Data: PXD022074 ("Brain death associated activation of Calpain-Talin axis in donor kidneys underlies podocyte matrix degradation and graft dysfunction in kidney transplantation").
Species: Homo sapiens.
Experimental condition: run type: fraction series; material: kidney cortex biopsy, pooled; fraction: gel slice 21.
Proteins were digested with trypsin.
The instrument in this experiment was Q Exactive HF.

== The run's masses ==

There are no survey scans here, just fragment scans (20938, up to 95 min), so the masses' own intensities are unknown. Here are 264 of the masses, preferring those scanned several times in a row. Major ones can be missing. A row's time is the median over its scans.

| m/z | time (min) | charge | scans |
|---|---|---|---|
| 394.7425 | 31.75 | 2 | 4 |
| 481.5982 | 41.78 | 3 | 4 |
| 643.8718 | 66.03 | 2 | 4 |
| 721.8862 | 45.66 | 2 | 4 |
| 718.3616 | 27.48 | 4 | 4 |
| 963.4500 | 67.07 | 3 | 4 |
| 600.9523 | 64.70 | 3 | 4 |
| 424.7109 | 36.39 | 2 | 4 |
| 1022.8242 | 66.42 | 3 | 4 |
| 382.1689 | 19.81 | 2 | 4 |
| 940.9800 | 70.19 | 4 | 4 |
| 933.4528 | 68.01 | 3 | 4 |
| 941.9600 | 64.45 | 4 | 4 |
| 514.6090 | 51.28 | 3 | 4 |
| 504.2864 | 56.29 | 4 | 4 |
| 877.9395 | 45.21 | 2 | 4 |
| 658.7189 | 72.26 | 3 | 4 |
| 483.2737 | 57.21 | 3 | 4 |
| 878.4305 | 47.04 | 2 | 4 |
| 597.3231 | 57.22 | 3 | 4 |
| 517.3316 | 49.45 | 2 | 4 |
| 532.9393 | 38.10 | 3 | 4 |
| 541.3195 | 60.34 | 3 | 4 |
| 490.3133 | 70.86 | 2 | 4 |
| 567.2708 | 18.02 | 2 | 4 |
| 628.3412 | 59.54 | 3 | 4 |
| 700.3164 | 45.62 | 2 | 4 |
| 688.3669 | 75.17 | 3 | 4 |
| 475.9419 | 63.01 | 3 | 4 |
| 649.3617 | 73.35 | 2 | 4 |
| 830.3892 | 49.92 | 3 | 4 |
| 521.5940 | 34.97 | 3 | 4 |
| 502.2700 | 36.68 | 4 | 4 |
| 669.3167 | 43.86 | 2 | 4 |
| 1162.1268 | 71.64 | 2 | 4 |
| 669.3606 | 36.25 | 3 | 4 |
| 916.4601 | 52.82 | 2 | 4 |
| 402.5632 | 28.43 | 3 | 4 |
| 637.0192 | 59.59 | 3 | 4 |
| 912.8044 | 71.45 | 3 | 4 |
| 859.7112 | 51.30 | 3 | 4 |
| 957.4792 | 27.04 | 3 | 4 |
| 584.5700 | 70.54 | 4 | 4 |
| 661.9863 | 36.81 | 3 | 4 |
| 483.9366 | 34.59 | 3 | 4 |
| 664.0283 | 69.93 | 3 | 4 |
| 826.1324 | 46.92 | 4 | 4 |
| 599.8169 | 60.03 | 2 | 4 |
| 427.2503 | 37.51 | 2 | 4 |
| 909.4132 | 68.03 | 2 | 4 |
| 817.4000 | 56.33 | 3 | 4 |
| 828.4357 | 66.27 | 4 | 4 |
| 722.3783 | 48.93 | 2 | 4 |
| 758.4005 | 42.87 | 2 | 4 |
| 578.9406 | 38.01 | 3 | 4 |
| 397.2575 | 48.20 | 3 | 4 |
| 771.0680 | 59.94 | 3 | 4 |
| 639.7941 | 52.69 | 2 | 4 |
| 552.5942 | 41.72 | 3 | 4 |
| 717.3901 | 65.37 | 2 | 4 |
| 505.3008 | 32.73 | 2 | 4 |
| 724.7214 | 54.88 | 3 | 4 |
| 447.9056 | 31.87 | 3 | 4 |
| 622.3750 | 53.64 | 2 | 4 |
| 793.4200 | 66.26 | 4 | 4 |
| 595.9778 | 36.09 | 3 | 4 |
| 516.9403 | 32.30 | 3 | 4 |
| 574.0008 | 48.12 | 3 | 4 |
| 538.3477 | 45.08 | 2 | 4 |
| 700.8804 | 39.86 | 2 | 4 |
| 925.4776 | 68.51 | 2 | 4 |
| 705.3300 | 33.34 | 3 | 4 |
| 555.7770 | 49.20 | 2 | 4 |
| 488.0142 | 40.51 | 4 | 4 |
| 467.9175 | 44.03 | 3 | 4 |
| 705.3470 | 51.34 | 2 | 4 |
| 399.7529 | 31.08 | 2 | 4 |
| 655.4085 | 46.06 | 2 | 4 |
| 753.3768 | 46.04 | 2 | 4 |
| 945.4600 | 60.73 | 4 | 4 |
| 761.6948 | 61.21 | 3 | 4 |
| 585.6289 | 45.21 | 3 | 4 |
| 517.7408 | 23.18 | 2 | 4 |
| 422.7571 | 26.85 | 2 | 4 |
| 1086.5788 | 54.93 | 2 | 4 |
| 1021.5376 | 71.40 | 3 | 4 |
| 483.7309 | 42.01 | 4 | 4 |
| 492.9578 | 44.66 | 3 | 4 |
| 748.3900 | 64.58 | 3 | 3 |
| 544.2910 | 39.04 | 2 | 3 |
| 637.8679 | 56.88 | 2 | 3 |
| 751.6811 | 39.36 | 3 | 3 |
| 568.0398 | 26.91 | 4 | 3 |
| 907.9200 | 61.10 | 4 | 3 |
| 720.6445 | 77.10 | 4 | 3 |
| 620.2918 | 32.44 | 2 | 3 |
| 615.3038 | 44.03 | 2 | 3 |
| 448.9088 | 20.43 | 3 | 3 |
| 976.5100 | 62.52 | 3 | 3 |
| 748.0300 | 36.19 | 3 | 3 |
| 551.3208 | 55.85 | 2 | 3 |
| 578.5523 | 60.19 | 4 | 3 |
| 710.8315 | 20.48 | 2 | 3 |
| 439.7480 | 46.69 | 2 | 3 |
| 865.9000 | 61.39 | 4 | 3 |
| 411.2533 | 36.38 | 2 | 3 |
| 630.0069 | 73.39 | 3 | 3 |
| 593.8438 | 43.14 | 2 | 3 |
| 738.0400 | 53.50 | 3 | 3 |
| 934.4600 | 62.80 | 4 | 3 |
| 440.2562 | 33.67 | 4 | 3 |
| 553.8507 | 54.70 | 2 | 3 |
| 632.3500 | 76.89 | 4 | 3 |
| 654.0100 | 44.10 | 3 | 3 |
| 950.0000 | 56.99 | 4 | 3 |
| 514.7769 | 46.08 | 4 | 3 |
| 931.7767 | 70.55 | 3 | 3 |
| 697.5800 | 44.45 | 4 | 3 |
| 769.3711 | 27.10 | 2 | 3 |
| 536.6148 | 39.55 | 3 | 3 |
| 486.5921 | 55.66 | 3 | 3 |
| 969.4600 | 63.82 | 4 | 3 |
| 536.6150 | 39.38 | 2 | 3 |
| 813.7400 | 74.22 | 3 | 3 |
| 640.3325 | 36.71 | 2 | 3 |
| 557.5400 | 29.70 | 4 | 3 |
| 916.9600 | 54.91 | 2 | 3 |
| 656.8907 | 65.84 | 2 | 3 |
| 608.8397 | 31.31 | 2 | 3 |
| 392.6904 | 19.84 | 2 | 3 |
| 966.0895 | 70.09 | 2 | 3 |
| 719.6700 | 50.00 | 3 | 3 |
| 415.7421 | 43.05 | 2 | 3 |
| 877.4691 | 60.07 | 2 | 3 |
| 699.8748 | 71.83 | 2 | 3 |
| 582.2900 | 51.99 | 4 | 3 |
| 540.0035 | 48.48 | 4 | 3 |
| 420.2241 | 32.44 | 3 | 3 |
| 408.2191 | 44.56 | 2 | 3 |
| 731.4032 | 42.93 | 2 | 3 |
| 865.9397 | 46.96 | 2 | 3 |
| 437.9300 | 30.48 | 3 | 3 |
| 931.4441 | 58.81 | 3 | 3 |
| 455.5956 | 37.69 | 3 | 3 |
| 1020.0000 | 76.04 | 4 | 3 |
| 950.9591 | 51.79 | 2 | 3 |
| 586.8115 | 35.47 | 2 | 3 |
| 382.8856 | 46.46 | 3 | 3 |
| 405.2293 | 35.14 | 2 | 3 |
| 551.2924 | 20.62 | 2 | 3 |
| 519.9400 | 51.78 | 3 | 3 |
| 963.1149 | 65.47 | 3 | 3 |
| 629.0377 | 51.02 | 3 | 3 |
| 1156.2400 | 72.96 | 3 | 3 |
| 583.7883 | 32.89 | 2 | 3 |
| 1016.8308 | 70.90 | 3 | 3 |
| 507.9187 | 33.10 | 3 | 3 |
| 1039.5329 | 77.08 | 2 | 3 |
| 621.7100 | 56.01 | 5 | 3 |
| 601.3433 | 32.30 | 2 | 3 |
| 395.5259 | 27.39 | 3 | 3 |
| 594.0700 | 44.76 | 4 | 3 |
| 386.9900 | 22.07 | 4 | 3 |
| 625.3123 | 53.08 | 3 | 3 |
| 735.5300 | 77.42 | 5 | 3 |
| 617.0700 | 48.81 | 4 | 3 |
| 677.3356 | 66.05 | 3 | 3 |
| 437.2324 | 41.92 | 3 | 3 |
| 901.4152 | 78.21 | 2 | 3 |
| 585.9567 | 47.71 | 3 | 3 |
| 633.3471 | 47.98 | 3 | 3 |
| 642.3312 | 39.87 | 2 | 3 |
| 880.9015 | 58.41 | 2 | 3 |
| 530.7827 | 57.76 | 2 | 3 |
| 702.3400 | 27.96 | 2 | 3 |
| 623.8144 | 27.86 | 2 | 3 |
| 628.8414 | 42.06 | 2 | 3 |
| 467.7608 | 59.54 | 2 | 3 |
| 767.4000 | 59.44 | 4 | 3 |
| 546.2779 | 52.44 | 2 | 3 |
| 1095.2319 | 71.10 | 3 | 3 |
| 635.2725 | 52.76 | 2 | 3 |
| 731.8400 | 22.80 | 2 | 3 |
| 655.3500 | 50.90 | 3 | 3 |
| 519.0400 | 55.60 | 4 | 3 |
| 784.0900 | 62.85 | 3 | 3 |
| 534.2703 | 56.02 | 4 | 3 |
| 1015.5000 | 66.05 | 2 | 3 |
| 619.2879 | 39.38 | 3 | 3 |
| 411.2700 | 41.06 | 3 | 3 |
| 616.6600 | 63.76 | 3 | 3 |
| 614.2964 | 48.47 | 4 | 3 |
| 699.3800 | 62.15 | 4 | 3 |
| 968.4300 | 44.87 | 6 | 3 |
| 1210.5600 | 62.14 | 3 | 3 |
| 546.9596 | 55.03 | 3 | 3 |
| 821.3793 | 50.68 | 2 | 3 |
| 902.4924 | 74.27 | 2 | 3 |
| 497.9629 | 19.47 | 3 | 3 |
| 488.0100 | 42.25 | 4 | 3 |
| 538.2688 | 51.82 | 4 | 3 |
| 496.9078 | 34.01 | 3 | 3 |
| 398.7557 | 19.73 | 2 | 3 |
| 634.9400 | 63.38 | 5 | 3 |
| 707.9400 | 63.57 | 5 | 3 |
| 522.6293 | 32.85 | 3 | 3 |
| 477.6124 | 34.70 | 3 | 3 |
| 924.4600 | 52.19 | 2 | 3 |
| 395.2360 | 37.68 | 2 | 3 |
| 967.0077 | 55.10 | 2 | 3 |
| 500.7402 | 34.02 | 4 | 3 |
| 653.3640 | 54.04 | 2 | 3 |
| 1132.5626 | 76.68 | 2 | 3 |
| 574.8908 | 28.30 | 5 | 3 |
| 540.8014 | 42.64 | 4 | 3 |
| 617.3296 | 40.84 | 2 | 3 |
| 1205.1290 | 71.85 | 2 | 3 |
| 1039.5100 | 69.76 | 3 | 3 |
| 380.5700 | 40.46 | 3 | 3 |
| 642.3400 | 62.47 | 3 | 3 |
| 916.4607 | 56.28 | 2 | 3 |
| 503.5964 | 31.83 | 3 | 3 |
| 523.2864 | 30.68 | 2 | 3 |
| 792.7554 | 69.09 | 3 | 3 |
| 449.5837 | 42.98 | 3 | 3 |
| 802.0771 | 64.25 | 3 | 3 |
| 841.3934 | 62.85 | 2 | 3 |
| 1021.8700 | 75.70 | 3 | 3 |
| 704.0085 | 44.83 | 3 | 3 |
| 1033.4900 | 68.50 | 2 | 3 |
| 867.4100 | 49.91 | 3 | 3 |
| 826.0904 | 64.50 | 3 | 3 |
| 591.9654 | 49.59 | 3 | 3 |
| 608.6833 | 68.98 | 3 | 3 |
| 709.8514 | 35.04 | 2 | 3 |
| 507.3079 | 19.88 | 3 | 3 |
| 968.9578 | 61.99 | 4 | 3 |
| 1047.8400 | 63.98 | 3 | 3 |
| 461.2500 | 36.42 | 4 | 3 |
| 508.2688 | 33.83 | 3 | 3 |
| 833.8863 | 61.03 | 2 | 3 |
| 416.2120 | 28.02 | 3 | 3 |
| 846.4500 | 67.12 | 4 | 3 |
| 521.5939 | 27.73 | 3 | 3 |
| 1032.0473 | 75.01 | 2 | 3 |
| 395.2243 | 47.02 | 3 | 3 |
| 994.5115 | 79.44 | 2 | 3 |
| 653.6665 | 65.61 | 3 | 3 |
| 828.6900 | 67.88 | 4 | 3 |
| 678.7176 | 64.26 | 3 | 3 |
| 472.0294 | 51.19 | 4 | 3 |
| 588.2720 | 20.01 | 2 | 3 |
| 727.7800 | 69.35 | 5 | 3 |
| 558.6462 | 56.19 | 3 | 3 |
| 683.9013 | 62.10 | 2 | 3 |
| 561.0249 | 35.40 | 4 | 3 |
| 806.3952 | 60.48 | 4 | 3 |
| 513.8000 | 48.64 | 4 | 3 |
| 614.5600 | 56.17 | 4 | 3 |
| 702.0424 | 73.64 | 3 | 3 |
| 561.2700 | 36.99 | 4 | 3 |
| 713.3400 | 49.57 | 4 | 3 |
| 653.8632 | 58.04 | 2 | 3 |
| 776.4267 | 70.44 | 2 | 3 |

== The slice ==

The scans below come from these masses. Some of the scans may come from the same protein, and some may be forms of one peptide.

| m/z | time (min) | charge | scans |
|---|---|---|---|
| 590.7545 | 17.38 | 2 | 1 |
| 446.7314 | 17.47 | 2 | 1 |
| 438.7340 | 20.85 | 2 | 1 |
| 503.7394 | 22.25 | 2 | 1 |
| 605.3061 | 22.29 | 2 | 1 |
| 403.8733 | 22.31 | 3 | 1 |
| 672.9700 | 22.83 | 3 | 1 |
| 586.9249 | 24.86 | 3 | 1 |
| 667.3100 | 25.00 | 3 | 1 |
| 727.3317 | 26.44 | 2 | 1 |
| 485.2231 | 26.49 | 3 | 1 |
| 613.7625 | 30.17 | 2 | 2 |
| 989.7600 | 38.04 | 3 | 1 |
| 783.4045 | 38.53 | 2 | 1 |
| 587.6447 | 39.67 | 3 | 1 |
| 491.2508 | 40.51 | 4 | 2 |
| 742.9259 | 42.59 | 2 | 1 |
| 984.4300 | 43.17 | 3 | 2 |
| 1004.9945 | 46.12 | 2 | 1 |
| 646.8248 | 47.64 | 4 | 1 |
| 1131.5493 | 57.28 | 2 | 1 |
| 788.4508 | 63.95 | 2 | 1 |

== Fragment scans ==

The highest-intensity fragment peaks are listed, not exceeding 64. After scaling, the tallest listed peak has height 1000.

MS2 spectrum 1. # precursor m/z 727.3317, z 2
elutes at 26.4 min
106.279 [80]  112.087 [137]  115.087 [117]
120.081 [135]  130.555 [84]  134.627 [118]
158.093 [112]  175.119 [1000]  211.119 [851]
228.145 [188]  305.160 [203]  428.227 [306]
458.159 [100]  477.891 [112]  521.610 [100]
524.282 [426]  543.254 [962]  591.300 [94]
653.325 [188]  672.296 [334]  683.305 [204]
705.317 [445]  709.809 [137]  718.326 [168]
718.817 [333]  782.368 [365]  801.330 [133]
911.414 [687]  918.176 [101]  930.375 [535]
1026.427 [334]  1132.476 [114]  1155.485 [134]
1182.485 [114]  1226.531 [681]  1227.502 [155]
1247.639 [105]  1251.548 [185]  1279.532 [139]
Candidate: ARAEDEEETTFR, 99%
Protein: Small integral membrane protein 24 (SMIM24, O75264)
Assignments: immonium R-NH3 (112.087), immonium F (120.081), y1-NH3 (158.093), y1 (175.119), b2-NH3 (211.119), b2 (228.145), y2-NH3 (305.160), b4 (428.227), y4 (524.282), b5 (543.254), y5 (653.325), b6 (672.296), y11-NH3++ (683.305), prec-H2O++ (718.326), prec-NH3++ (718.817), y6 (782.368), b7 (801.330), y7 (911.414), b8 (930.375), y8 (1026.427), b10 (1132.476), y9 (1155.485), y10 (1226.531), a11 (1251.548), b11 (1279.532)

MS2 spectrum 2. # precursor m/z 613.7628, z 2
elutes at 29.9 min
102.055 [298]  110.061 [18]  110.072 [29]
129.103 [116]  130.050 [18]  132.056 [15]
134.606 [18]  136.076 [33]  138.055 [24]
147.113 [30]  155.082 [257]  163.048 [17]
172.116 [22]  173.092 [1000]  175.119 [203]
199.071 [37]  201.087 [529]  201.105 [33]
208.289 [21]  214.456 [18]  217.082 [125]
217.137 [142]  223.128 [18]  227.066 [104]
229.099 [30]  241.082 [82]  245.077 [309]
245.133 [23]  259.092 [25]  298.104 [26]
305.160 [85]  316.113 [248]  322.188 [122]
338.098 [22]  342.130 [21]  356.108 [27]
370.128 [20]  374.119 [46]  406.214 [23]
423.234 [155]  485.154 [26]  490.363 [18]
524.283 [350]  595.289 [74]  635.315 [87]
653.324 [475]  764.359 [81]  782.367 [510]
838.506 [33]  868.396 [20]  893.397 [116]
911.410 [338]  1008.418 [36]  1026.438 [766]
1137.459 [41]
Against scan 1, the neutral mass is about 227.14 Da lighter. Shared peaks include that scan's y1, y4, y5, y6, y7 and y8. Shifted by that mass: scan 1's b4 to 201.087 (b2 here), b5 to 316.113 (b3 here).
Candidate: AEDEEETTFR, 99%
Protein: Small integral membrane protein 24 (SMIM24, O75264)
Assignments: immonium E (102.055), a2 (173.092), y1 (175.119), b2 (201.087), int(ED-CO) (217.082), int(ED-H2O) (227.066), int(EE-H2O) (241.082), int(ED) (245.077), int(EE) (259.092), b3-H2O (298.104), y2-NH3 (305.160), b3 (316.113), y2 (322.188), int(EDE-H2O) (356.108), int(EDE) (374.119), y3 (423.234), y4 (524.283), y5-H2O (635.315), y5 (653.324), y6-H2O (764.359), y6 (782.367), y7-H2O (893.397), y7 (911.410), y8-H2O (1008.418), y8 (1026.438), y9-H2O (1137.459)

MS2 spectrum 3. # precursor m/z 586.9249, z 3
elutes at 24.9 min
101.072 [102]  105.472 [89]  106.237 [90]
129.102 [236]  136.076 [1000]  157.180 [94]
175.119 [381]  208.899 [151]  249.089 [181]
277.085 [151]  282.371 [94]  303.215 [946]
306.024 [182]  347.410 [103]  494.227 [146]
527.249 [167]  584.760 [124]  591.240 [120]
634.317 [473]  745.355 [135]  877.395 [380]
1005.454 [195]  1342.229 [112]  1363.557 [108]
Candidate: M[+15.9949]ESNLYQDQSEDKR, 99%
Protein: Small integral membrane protein 24 (SMIM24, O75264)
Assignments: immonium Q (101.072), immonium Y (136.076), y1 (175.119), a2 (249.089), b2 (277.085), y2 (303.215), y8-H2O++ (494.227), y9++ (584.760), b5 (591.240), y5 (634.317), y6-NH3 (745.355), y7 (877.395), y8 (1005.454)

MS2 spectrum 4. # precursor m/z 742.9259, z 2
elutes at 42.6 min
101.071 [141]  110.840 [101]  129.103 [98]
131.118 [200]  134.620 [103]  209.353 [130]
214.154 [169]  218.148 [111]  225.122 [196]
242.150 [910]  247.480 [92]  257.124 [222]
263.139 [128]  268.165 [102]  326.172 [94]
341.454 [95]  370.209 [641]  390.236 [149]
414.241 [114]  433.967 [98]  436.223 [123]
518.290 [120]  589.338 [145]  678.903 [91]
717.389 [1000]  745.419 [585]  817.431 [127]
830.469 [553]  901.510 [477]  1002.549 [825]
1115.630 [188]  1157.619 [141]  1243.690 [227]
Candidate: IQQLTALGAAQATAK, 99%
Protein: Prefoldin subunit 5 (PFDN5, Q99471)
Assignments: immonium Q (101.071), y1-H2O (129.103), a2 (214.154), y2 (218.148), b2-NH3 (225.122), b2 (242.150), int(QQ) (257.124), b3 (370.209), y4 (390.236), y5 (518.290), y6 (589.338), y8 (717.389), y9 (830.469), y10 (901.510), y11 (1002.549), y12 (1115.630), y13 (1243.690)

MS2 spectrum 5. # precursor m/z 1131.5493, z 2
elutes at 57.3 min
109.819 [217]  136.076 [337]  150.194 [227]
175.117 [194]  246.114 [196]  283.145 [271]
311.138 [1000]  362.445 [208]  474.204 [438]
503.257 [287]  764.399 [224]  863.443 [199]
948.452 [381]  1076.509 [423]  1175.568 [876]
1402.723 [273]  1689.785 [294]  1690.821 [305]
Candidate: YFYVSAEQVVQGMKEAQER, 90%
Protein: Thioredoxin domain-containing protein 12 (TXNDC12, O95881)
Assignments: immonium Y (136.076), y1 (175.117), a2 (283.145), b2 (311.138), b3 (474.204), y4 (503.257), y8 (948.452), y9 (1076.509), y10 (1175.568), y12 (1402.723)

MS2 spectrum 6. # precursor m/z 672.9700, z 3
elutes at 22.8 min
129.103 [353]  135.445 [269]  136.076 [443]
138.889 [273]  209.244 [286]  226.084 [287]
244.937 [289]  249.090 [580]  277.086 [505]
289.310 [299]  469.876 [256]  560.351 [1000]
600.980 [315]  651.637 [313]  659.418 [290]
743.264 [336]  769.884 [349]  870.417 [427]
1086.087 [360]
Candidate: M[+15.9949]ESNLYQDQSEDKREK at M+1, 60%
Protein: Small integral membrane protein 24 (SMIM24, O75264), if the peptide is right
Assignments: y1-H2O (129.103), immonium Y (136.076), a2 (249.090), b2 (277.086), y4 (560.351), y12++ (769.884), y14++ (870.417)

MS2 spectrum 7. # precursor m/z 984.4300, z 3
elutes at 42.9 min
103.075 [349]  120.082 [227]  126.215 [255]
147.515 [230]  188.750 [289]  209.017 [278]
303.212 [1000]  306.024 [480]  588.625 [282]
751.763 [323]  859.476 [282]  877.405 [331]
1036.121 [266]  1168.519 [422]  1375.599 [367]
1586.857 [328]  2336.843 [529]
Candidate: AEDEEETTFRMESNLYQDQSEDKR at M+1, 60%
Protein: Small integral membrane protein 24 (SMIM24, O75264), if the peptide is right
Assignments: immonium F (120.082), y2 (303.212), y7 (877.405), y9 (1168.519), y22++ (1375.599)

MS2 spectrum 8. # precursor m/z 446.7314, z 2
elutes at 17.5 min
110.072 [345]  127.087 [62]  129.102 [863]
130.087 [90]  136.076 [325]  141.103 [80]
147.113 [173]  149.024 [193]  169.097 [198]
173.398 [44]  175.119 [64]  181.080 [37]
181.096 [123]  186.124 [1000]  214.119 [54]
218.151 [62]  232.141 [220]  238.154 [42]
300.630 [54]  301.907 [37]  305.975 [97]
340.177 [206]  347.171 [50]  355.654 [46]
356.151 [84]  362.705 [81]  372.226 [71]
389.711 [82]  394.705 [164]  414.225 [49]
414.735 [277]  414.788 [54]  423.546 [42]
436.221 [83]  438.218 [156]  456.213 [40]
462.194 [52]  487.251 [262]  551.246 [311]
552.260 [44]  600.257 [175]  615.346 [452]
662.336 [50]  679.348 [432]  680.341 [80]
Candidate: NVKDAM[+15.9949]AK, 99%
Protein: Reticulon-4 (RTN4, Q9NQC3)
Assignments: y1-H2O (129.102), y1-NH3 (130.087), y1 (147.113), a2 (186.124), b2 (214.119), y2 (218.151), y6++ (340.177), y4-CH4SO (372.226), y7++ (389.711), prec-CH4SO++ (414.735), y4 (436.221), prec-NH3++ (438.218), y5-CH4SO (487.251), y5 (551.246), y6-CH4SO (615.346), y6 (679.348)

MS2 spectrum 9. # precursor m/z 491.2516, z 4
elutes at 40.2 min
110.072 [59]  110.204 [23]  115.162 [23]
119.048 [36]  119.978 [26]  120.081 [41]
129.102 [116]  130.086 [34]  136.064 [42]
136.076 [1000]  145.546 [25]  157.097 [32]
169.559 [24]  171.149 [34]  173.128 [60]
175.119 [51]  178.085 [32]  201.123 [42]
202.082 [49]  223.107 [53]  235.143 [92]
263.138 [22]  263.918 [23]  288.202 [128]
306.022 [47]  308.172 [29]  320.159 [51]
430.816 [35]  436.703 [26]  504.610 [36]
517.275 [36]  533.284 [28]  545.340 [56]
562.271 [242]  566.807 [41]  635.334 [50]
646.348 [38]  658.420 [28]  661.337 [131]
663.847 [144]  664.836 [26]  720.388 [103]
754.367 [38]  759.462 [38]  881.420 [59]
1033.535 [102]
Candidate: YSNSALGHVNC[+57.0215]TIKELR, 99%
Protein: Reticulon-4 (RTN4, Q9NQC3)
Assignments: immonium H (110.072), immonium Y (136.076), y1 (175.119), int(SN) (202.082), a2 (223.107), y2 (288.202), int(LGH) (308.172), y8++ (517.275), y14+++ (533.284), y4 (545.340), y9++ (566.807), y10++ (635.334), y5 (658.420), y11++ (663.847), y12++ (720.388), y6 (759.462), y8 (1033.535)

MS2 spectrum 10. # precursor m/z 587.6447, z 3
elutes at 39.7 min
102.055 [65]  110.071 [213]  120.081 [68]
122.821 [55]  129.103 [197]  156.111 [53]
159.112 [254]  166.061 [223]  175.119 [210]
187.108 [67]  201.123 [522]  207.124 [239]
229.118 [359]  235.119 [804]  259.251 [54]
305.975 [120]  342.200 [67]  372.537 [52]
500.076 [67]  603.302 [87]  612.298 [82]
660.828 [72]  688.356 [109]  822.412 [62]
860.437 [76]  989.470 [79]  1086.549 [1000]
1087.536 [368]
Candidate: VELVPHPETAPTTVDR, 99%
Protein: Lambda-crystallin homolog (CRYL1, Q9Y2S2)
Assignments: immonium E (102.055), immonium H (110.071), y1 (175.119), a2 (201.123), int(PH-CO) (207.124), b2 (229.118), int(PH) (235.119), b3 (342.200), y11-H2O++ (603.302), y11++ (612.298), y12++ (660.828), y6 (688.356), y15-H2O++ (822.412), y8 (860.437), y9 (989.470), y10 (1086.549)

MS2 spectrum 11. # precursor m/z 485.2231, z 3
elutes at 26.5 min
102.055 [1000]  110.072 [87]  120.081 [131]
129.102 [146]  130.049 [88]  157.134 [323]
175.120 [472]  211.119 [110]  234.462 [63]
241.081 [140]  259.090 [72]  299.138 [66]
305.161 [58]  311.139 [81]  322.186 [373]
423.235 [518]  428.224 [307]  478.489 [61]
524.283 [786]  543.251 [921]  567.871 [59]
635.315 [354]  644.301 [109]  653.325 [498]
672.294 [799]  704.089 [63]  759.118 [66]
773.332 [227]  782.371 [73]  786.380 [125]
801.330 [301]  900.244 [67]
Same neutral mass as scan 1, in a different charge state and at about the same time. Shared peaks include scan 1's b4, b5, b6, b7, y1, y4, y5 and y6.
Candidate: ARAEDEEETTFR, 99%
Protein: Small integral membrane protein 24 (SMIM24, O75264)
Assignments: immonium E (102.055), immonium F (120.081), y1 (175.120), b2-NH3 (211.119), int(EE-H2O) (241.081), int(EE) (259.090), y2-NH3 (305.161), y2 (322.186), y3 (423.235), b4 (428.224), y4 (524.283), b5 (543.251), y5-H2O (635.315), a6 (644.301), y5 (653.325), b6 (672.294), y6 (782.371), b7 (801.330)

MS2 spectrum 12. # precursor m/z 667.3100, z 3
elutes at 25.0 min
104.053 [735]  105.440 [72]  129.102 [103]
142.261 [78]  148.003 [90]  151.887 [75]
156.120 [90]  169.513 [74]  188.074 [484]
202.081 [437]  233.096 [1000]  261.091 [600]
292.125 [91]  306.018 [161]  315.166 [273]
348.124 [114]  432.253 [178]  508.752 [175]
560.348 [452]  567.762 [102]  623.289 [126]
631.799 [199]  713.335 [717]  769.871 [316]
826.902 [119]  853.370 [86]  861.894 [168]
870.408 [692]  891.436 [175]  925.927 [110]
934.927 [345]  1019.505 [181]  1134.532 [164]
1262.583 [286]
Candidate: MESNLYQDQSEDKREK, 90%
Protein: Small integral membrane protein 24 (SMIM24, O75264)
Assignments: immonium M (104.053), y1-H2O (129.102), int(SN) (202.081), a2 (233.096), b2 (261.091), int(YQ) (292.125), int(SNL) (315.166), b3 (348.124), y3 (432.253), y4 (560.348), y9++ (567.762), y10-NH3++ (623.289), y10++ (631.799), y11++ (713.335), y12++ (769.871), y13++ (826.902), y14-NH3++ (861.894), y14++ (870.408), y7 (891.436), y15-H2O++ (925.927), y15++ (934.927), y8 (1019.505), y9 (1134.532), y10 (1262.583)

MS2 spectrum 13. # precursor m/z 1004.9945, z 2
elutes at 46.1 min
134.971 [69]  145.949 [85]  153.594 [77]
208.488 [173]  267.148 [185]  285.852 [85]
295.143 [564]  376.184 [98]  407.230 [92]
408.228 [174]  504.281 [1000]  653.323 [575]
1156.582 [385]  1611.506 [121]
Candidate: FFIVAC[+57.0215]DPPQKSDPPYK, 90%
Protein: Ribonuclease K6 (RNASE6, Q93091)
Assignments: a2 (267.148), b2 (295.143), y3 (407.230), b3 (408.228), y4 (504.281), int(PPQKSD) (653.323)

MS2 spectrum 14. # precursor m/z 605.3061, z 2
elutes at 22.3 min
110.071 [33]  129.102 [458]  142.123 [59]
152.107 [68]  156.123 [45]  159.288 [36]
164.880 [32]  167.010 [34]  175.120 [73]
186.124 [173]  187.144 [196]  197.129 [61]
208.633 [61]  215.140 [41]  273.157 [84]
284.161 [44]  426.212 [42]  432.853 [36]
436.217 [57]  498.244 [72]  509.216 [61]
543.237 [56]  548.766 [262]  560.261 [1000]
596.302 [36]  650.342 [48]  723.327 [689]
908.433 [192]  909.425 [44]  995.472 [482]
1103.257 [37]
Candidate: LTSGKYPQC[+57.0215]R, 99%
Protein: Ribonuclease K6 (RNASE6, Q93091)
Assignments: y1 (175.120), int(GK) (186.124), a2 (187.144), b2-H2O (197.129), b2 (215.140), int(SGK) (273.157), b3-H2O (284.161), y6++ (426.212), int(SGKY) (436.217), y8++ (498.244), y4-NH3 (543.237), y9++ (548.766), y4 (560.261), prec-H2O++ (596.302), b6 (650.342), y5 (723.327), y7 (908.433), y8 (995.472)

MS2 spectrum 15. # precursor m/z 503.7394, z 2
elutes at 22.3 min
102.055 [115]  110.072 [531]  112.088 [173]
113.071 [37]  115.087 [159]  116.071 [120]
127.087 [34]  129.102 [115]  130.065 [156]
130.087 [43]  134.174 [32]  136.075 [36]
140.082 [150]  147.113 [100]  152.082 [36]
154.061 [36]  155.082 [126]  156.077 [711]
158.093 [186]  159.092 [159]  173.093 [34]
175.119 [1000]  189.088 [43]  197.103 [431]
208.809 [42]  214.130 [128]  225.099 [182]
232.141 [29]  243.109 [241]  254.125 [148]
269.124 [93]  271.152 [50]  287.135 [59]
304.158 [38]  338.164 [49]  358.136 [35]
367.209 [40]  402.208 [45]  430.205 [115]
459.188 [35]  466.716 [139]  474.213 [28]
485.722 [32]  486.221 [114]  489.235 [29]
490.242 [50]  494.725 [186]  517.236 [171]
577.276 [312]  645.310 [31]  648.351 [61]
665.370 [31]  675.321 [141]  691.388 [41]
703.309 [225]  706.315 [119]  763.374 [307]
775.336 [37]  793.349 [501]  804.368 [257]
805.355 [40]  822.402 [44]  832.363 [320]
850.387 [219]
Candidate: GRSESWER, 99%
Protein: 5-hydroxymethyl-dUMP N-hydrolase (DNPH1, O43598)
Assignments: immonium E (102.055), immonium R-NH3 (112.088), y1-NH3 (158.093), immonium W (159.092), y1 (175.119), b2-NH3 (197.103), b2 (214.130), y2-NH3 (287.135), y2 (304.158), a4 (402.208), b4 (430.205), y7-NH3++ (466.716), y3 (490.242), b5 (517.236), y4 (577.276), a6 (675.321), b6 (703.309), y5 (706.315), y6-H2O (775.336), y6 (793.349), a7 (804.368), b7 (832.363)

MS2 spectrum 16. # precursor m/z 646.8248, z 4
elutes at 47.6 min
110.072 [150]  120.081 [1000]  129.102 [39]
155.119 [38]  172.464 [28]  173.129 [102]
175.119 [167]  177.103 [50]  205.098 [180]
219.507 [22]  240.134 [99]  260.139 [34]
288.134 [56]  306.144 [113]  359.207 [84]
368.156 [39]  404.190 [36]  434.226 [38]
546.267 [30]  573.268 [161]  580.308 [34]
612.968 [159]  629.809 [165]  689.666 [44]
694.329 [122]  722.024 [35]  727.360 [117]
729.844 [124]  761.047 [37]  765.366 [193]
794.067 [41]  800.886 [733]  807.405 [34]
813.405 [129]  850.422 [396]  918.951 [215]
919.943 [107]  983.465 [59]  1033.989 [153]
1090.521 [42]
Candidate: FGTVLTEHVAAAELGARGEEAAGGDR, 99%
Protein: 5-hydroxymethyl-dUMP N-hydrolase (DNPH1, O43598)
Assignments: immonium H (110.072), immonium F (120.081), y1 (175.119), a2 (177.103), b2 (205.098), b3-H2O (288.134), b3 (306.144), int(TEH) (368.156), y4 (404.190), b8-H2O++ (434.226), y6 (546.267), y12++ (573.268), y19+++ (612.968), y13++ (629.809), y21+++ (689.666), y14++ (694.329), y22+++ (727.360), y15++ (729.844), y16++ (765.366), y24+++ (794.067), y17++ (800.886), y18++ (850.422), y19++ (918.951), y20++ (983.465), y21++ (1033.989), y22++ (1090.521)

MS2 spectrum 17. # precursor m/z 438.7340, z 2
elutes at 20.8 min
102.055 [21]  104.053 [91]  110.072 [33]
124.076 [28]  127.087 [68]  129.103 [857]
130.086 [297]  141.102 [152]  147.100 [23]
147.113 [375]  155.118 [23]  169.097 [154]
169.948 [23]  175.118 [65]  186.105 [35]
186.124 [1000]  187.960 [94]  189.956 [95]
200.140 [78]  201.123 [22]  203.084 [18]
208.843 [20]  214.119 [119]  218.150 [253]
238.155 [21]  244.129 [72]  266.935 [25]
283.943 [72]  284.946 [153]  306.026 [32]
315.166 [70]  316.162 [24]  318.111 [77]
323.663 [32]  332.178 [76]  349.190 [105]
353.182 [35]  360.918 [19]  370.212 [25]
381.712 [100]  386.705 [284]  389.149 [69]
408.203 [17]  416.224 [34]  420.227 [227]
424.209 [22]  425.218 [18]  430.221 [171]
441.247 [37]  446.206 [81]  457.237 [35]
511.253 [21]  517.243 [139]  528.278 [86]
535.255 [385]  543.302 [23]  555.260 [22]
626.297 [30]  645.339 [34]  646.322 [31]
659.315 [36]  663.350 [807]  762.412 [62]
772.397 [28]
Relative to scan 8, the neutral mass is about 15.99 Da lighter. The peaks in common include that scan's b2, y1 and y2. Shifted by that mass, divided by the ion's charge: scan 8's y4 to 420.227, y5 to 535.255, y6 to 663.350, y6++ to 332.178, y7++ to 381.712.
Candidate: NVKDAMAK, 99%
Protein: Reticulon-4 (RTN4, Q9NQC3)
Assignments: immonium M (104.053), y1-H2O (129.103), y1-NH3 (130.086), y1 (147.113), a2 (186.124), y2-H2O (200.140), y2-NH3 (201.123), int(AM) (203.084), b2 (214.119), y2 (218.150), int(KD) (244.129), int(KDA) (315.166), int(DAM) (318.111), y6-NH3++ (323.663), y6++ (332.178), y3 (349.190), y7++ (381.712), int(DAMA) (389.149), y4 (420.227), prec-NH3++ (430.221), int(KDAM) (446.206), b4 (457.237), b5-NH3 (511.253), y5-H2O (517.243), b5 (528.278), y5 (535.255), y6-H2O (645.339), y6-NH3 (646.322), b6 (659.315), y6 (663.350), y7 (762.412)

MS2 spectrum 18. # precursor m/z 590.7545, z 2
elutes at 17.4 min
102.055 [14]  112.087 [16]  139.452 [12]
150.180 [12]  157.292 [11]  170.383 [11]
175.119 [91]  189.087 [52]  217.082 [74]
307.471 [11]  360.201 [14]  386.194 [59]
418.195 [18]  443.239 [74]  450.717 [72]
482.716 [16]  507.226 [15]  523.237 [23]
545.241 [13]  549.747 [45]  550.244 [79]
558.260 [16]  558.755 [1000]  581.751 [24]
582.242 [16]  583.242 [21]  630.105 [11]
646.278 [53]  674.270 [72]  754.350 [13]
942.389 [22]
Candidate: SEEGRDM[+15.9949]ANR, 99%
Protein: Rho-related GTP-binding protein RhoC (RHOC, P08134)
Assignments: immonium E (102.055), immonium R-NH3 (112.087), y1 (175.119), a2 (189.087), b2 (217.082), y3 (360.201), y7-CH4SO++ (386.194), y7++ (418.195), y4-CH4SO (443.239), y8-CH4SO++ (450.717), y8++ (482.716), y5-CH4SO (558.260), prec-CH4SO++ (558.755), prec-H2O++ (581.751), prec-NH3++ (582.242), a6 (646.278), b6 (674.270), b9-CH4SO (942.389)

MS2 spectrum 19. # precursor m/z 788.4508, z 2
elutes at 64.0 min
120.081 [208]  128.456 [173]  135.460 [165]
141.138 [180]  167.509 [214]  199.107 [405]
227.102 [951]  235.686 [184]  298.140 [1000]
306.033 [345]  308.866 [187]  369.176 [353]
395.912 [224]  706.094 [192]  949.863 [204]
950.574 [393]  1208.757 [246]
Candidate: [+26.0157]-EAAASGLPLMVIIHK, 40%
Protein: Thioredoxin domain-containing protein 12 (TXNDC12, O95881), if the peptide is right
Assignments: a2 (199.107), b2 (227.102), b3 (298.140), b4 (369.176), y8 (950.574)

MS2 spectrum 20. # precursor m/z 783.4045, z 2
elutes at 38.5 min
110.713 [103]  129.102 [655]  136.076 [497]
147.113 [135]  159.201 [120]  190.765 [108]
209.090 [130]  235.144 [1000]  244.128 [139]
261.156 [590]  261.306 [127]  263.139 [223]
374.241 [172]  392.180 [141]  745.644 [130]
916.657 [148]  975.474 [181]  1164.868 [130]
Candidate: YVEAKDC[+57.0215]LNVLNK, 99%
Protein: Prefoldin subunit 5 (PFDN5, Q99471)
Assignments: y1-H2O (129.102), immonium Y (136.076), y1 (147.113), a2 (235.144), y2-NH3 (244.128), y2 (261.156), b2 (263.139), y3 (374.241), b3 (392.180)

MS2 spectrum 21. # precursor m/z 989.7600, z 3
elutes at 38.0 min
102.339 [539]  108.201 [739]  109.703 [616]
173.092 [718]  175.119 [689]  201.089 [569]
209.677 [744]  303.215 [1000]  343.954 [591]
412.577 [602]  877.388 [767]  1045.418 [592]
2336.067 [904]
Candidate: AEDEEETTFRM[+15.9949]ESNLYQDQSEDKR at M+1, 55%
Protein: Small integral membrane protein 24 (SMIM24, O75264), if the peptide is right
Assignments: a2 (173.092), y1 (175.119), b2 (201.089), y2 (303.215), y7 (877.388), b17++ (1045.418)

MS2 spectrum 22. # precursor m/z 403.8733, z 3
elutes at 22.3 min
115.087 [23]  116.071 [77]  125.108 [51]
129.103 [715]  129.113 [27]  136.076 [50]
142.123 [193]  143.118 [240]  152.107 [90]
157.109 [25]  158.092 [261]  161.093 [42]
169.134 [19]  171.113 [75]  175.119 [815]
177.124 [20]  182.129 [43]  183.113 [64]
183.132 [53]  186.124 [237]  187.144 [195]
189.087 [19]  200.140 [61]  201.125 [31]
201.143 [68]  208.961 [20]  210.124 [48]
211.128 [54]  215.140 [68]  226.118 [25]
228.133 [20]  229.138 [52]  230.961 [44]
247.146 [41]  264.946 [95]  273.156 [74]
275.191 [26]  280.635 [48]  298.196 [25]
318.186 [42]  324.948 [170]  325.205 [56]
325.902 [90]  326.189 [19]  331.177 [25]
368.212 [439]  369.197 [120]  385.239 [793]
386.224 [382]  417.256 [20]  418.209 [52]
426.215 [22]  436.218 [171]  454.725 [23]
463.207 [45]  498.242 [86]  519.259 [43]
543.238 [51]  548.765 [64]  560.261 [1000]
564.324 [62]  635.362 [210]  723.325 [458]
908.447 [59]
Same neutral mass as scan 14, at another charge and at about the same time. Recurring here: that scan's b2, y1, y4, y5, y6++, y7, y8++ and y9++.
Candidate: LTSGKYPQC[+57.0215]R, 99%
Protein: Ribonuclease K6 (RNASE6, Q93091)
Assignments: immonium R (129.113), immonium Y (136.076), y1-H2O (157.109), y1-NH3 (158.092), y1 (175.119), a2 (187.144), b2 (215.140), int(SGK) (273.156), y4++ (280.635), y6++ (426.215), int(SGKY) (436.218), y7++ (454.725), y3 (463.207), y8++ (498.242), y4-NH3 (543.238), y9++ (548.765), y4 (560.261), y5 (723.325), y7 (908.447)

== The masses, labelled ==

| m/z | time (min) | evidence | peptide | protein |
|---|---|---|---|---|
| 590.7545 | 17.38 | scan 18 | SEEGRDM[+15.9949]ANR | RHOC |
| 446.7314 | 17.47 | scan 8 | NVKDAM[+15.9949]AK | RTN4 |
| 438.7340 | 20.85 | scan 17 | NVKDAMAK | RTN4 |
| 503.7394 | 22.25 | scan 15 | GRSESWER | DNPH1 |
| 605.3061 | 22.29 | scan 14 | LTSGKYPQC[+57.0215]R | RNASE6 |
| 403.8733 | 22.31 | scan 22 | LTSGKYPQC[+57.0215]R | RNASE6 |
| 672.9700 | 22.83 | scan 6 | M[+15.9949]ESNLYQDQSEDKREK at M+1 (uncertain) | SMIM24, if the peptide is right |
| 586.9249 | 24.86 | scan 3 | M[+15.9949]ESNLYQDQSEDKR | SMIM24 |
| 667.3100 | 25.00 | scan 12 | MESNLYQDQSEDKREK | SMIM24 |
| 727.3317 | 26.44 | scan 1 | ARAEDEEETTFR | SMIM24 |
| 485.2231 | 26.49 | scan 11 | ARAEDEEETTFR | SMIM24 |
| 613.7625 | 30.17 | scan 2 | AEDEEETTFR | SMIM24 |
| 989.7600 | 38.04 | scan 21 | AEDEEETTFRM[+15.9949]ESNLYQDQSEDKR at M+1 (uncertain) | SMIM24, if the peptide is right |
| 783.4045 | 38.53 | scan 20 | YVEAKDC[+57.0215]LNVLNK | PFDN5 |
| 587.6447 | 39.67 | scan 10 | VELVPHPETAPTTVDR | CRYL1 |
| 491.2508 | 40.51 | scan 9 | YSNSALGHVNC[+57.0215]TIKELR | RTN4 |
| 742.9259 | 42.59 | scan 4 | IQQLTALGAAQATAK | PFDN5 |
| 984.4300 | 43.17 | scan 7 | AEDEEETTFRMESNLYQDQSEDKR at M+1 (uncertain) | SMIM24, if the peptide is right |
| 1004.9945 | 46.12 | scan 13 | FFIVAC[+57.0215]DPPQKSDPPYK | RNASE6 |
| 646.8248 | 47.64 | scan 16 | FGTVLTEHVAAAELGARGEEAAGGDR | DNPH1 |
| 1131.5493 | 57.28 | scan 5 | YFYVSAEQVVQGMKEAQER | TXNDC12 |
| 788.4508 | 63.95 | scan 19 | [+26.0157]-EAAASGLPLMVIIHK (only a guess) | TXNDC12, if the peptide is right |

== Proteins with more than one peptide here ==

- Scans 1, 2, 3, 11 and 12: 4 peptides of Small integral membrane protein 24 (SMIM24, O75264). These scans cover residues 59-86 of its 130 residues. Scans 6, 7 and 21 may belong here too.
- Scans 4 and 20: 2 peptides of Prefoldin subunit 5 (PFDN5, Q99471). These scans cover residues 43-55 and 139-153 of its 154 residues.
- Scans 8, 9 and 17: 2 peptides of Reticulon-4 (RTN4, Q9NQC3). These scans cover residues 1091-1107 and 1172-1179 of its 1192 residues.
- Scans 13, 14 and 22: 2 peptides of Ribonuclease K6 (RNASE6, Q93091). These scans cover residues 106-115 and 124-140 of its 150 residues.
- Scans 15 and 16: 2 peptides of 5-hydroxymethyl-dUMP N-hydrolase (DNPH1, O43598). These scans cover residues 8-15 and 49-74 of its 174 residues.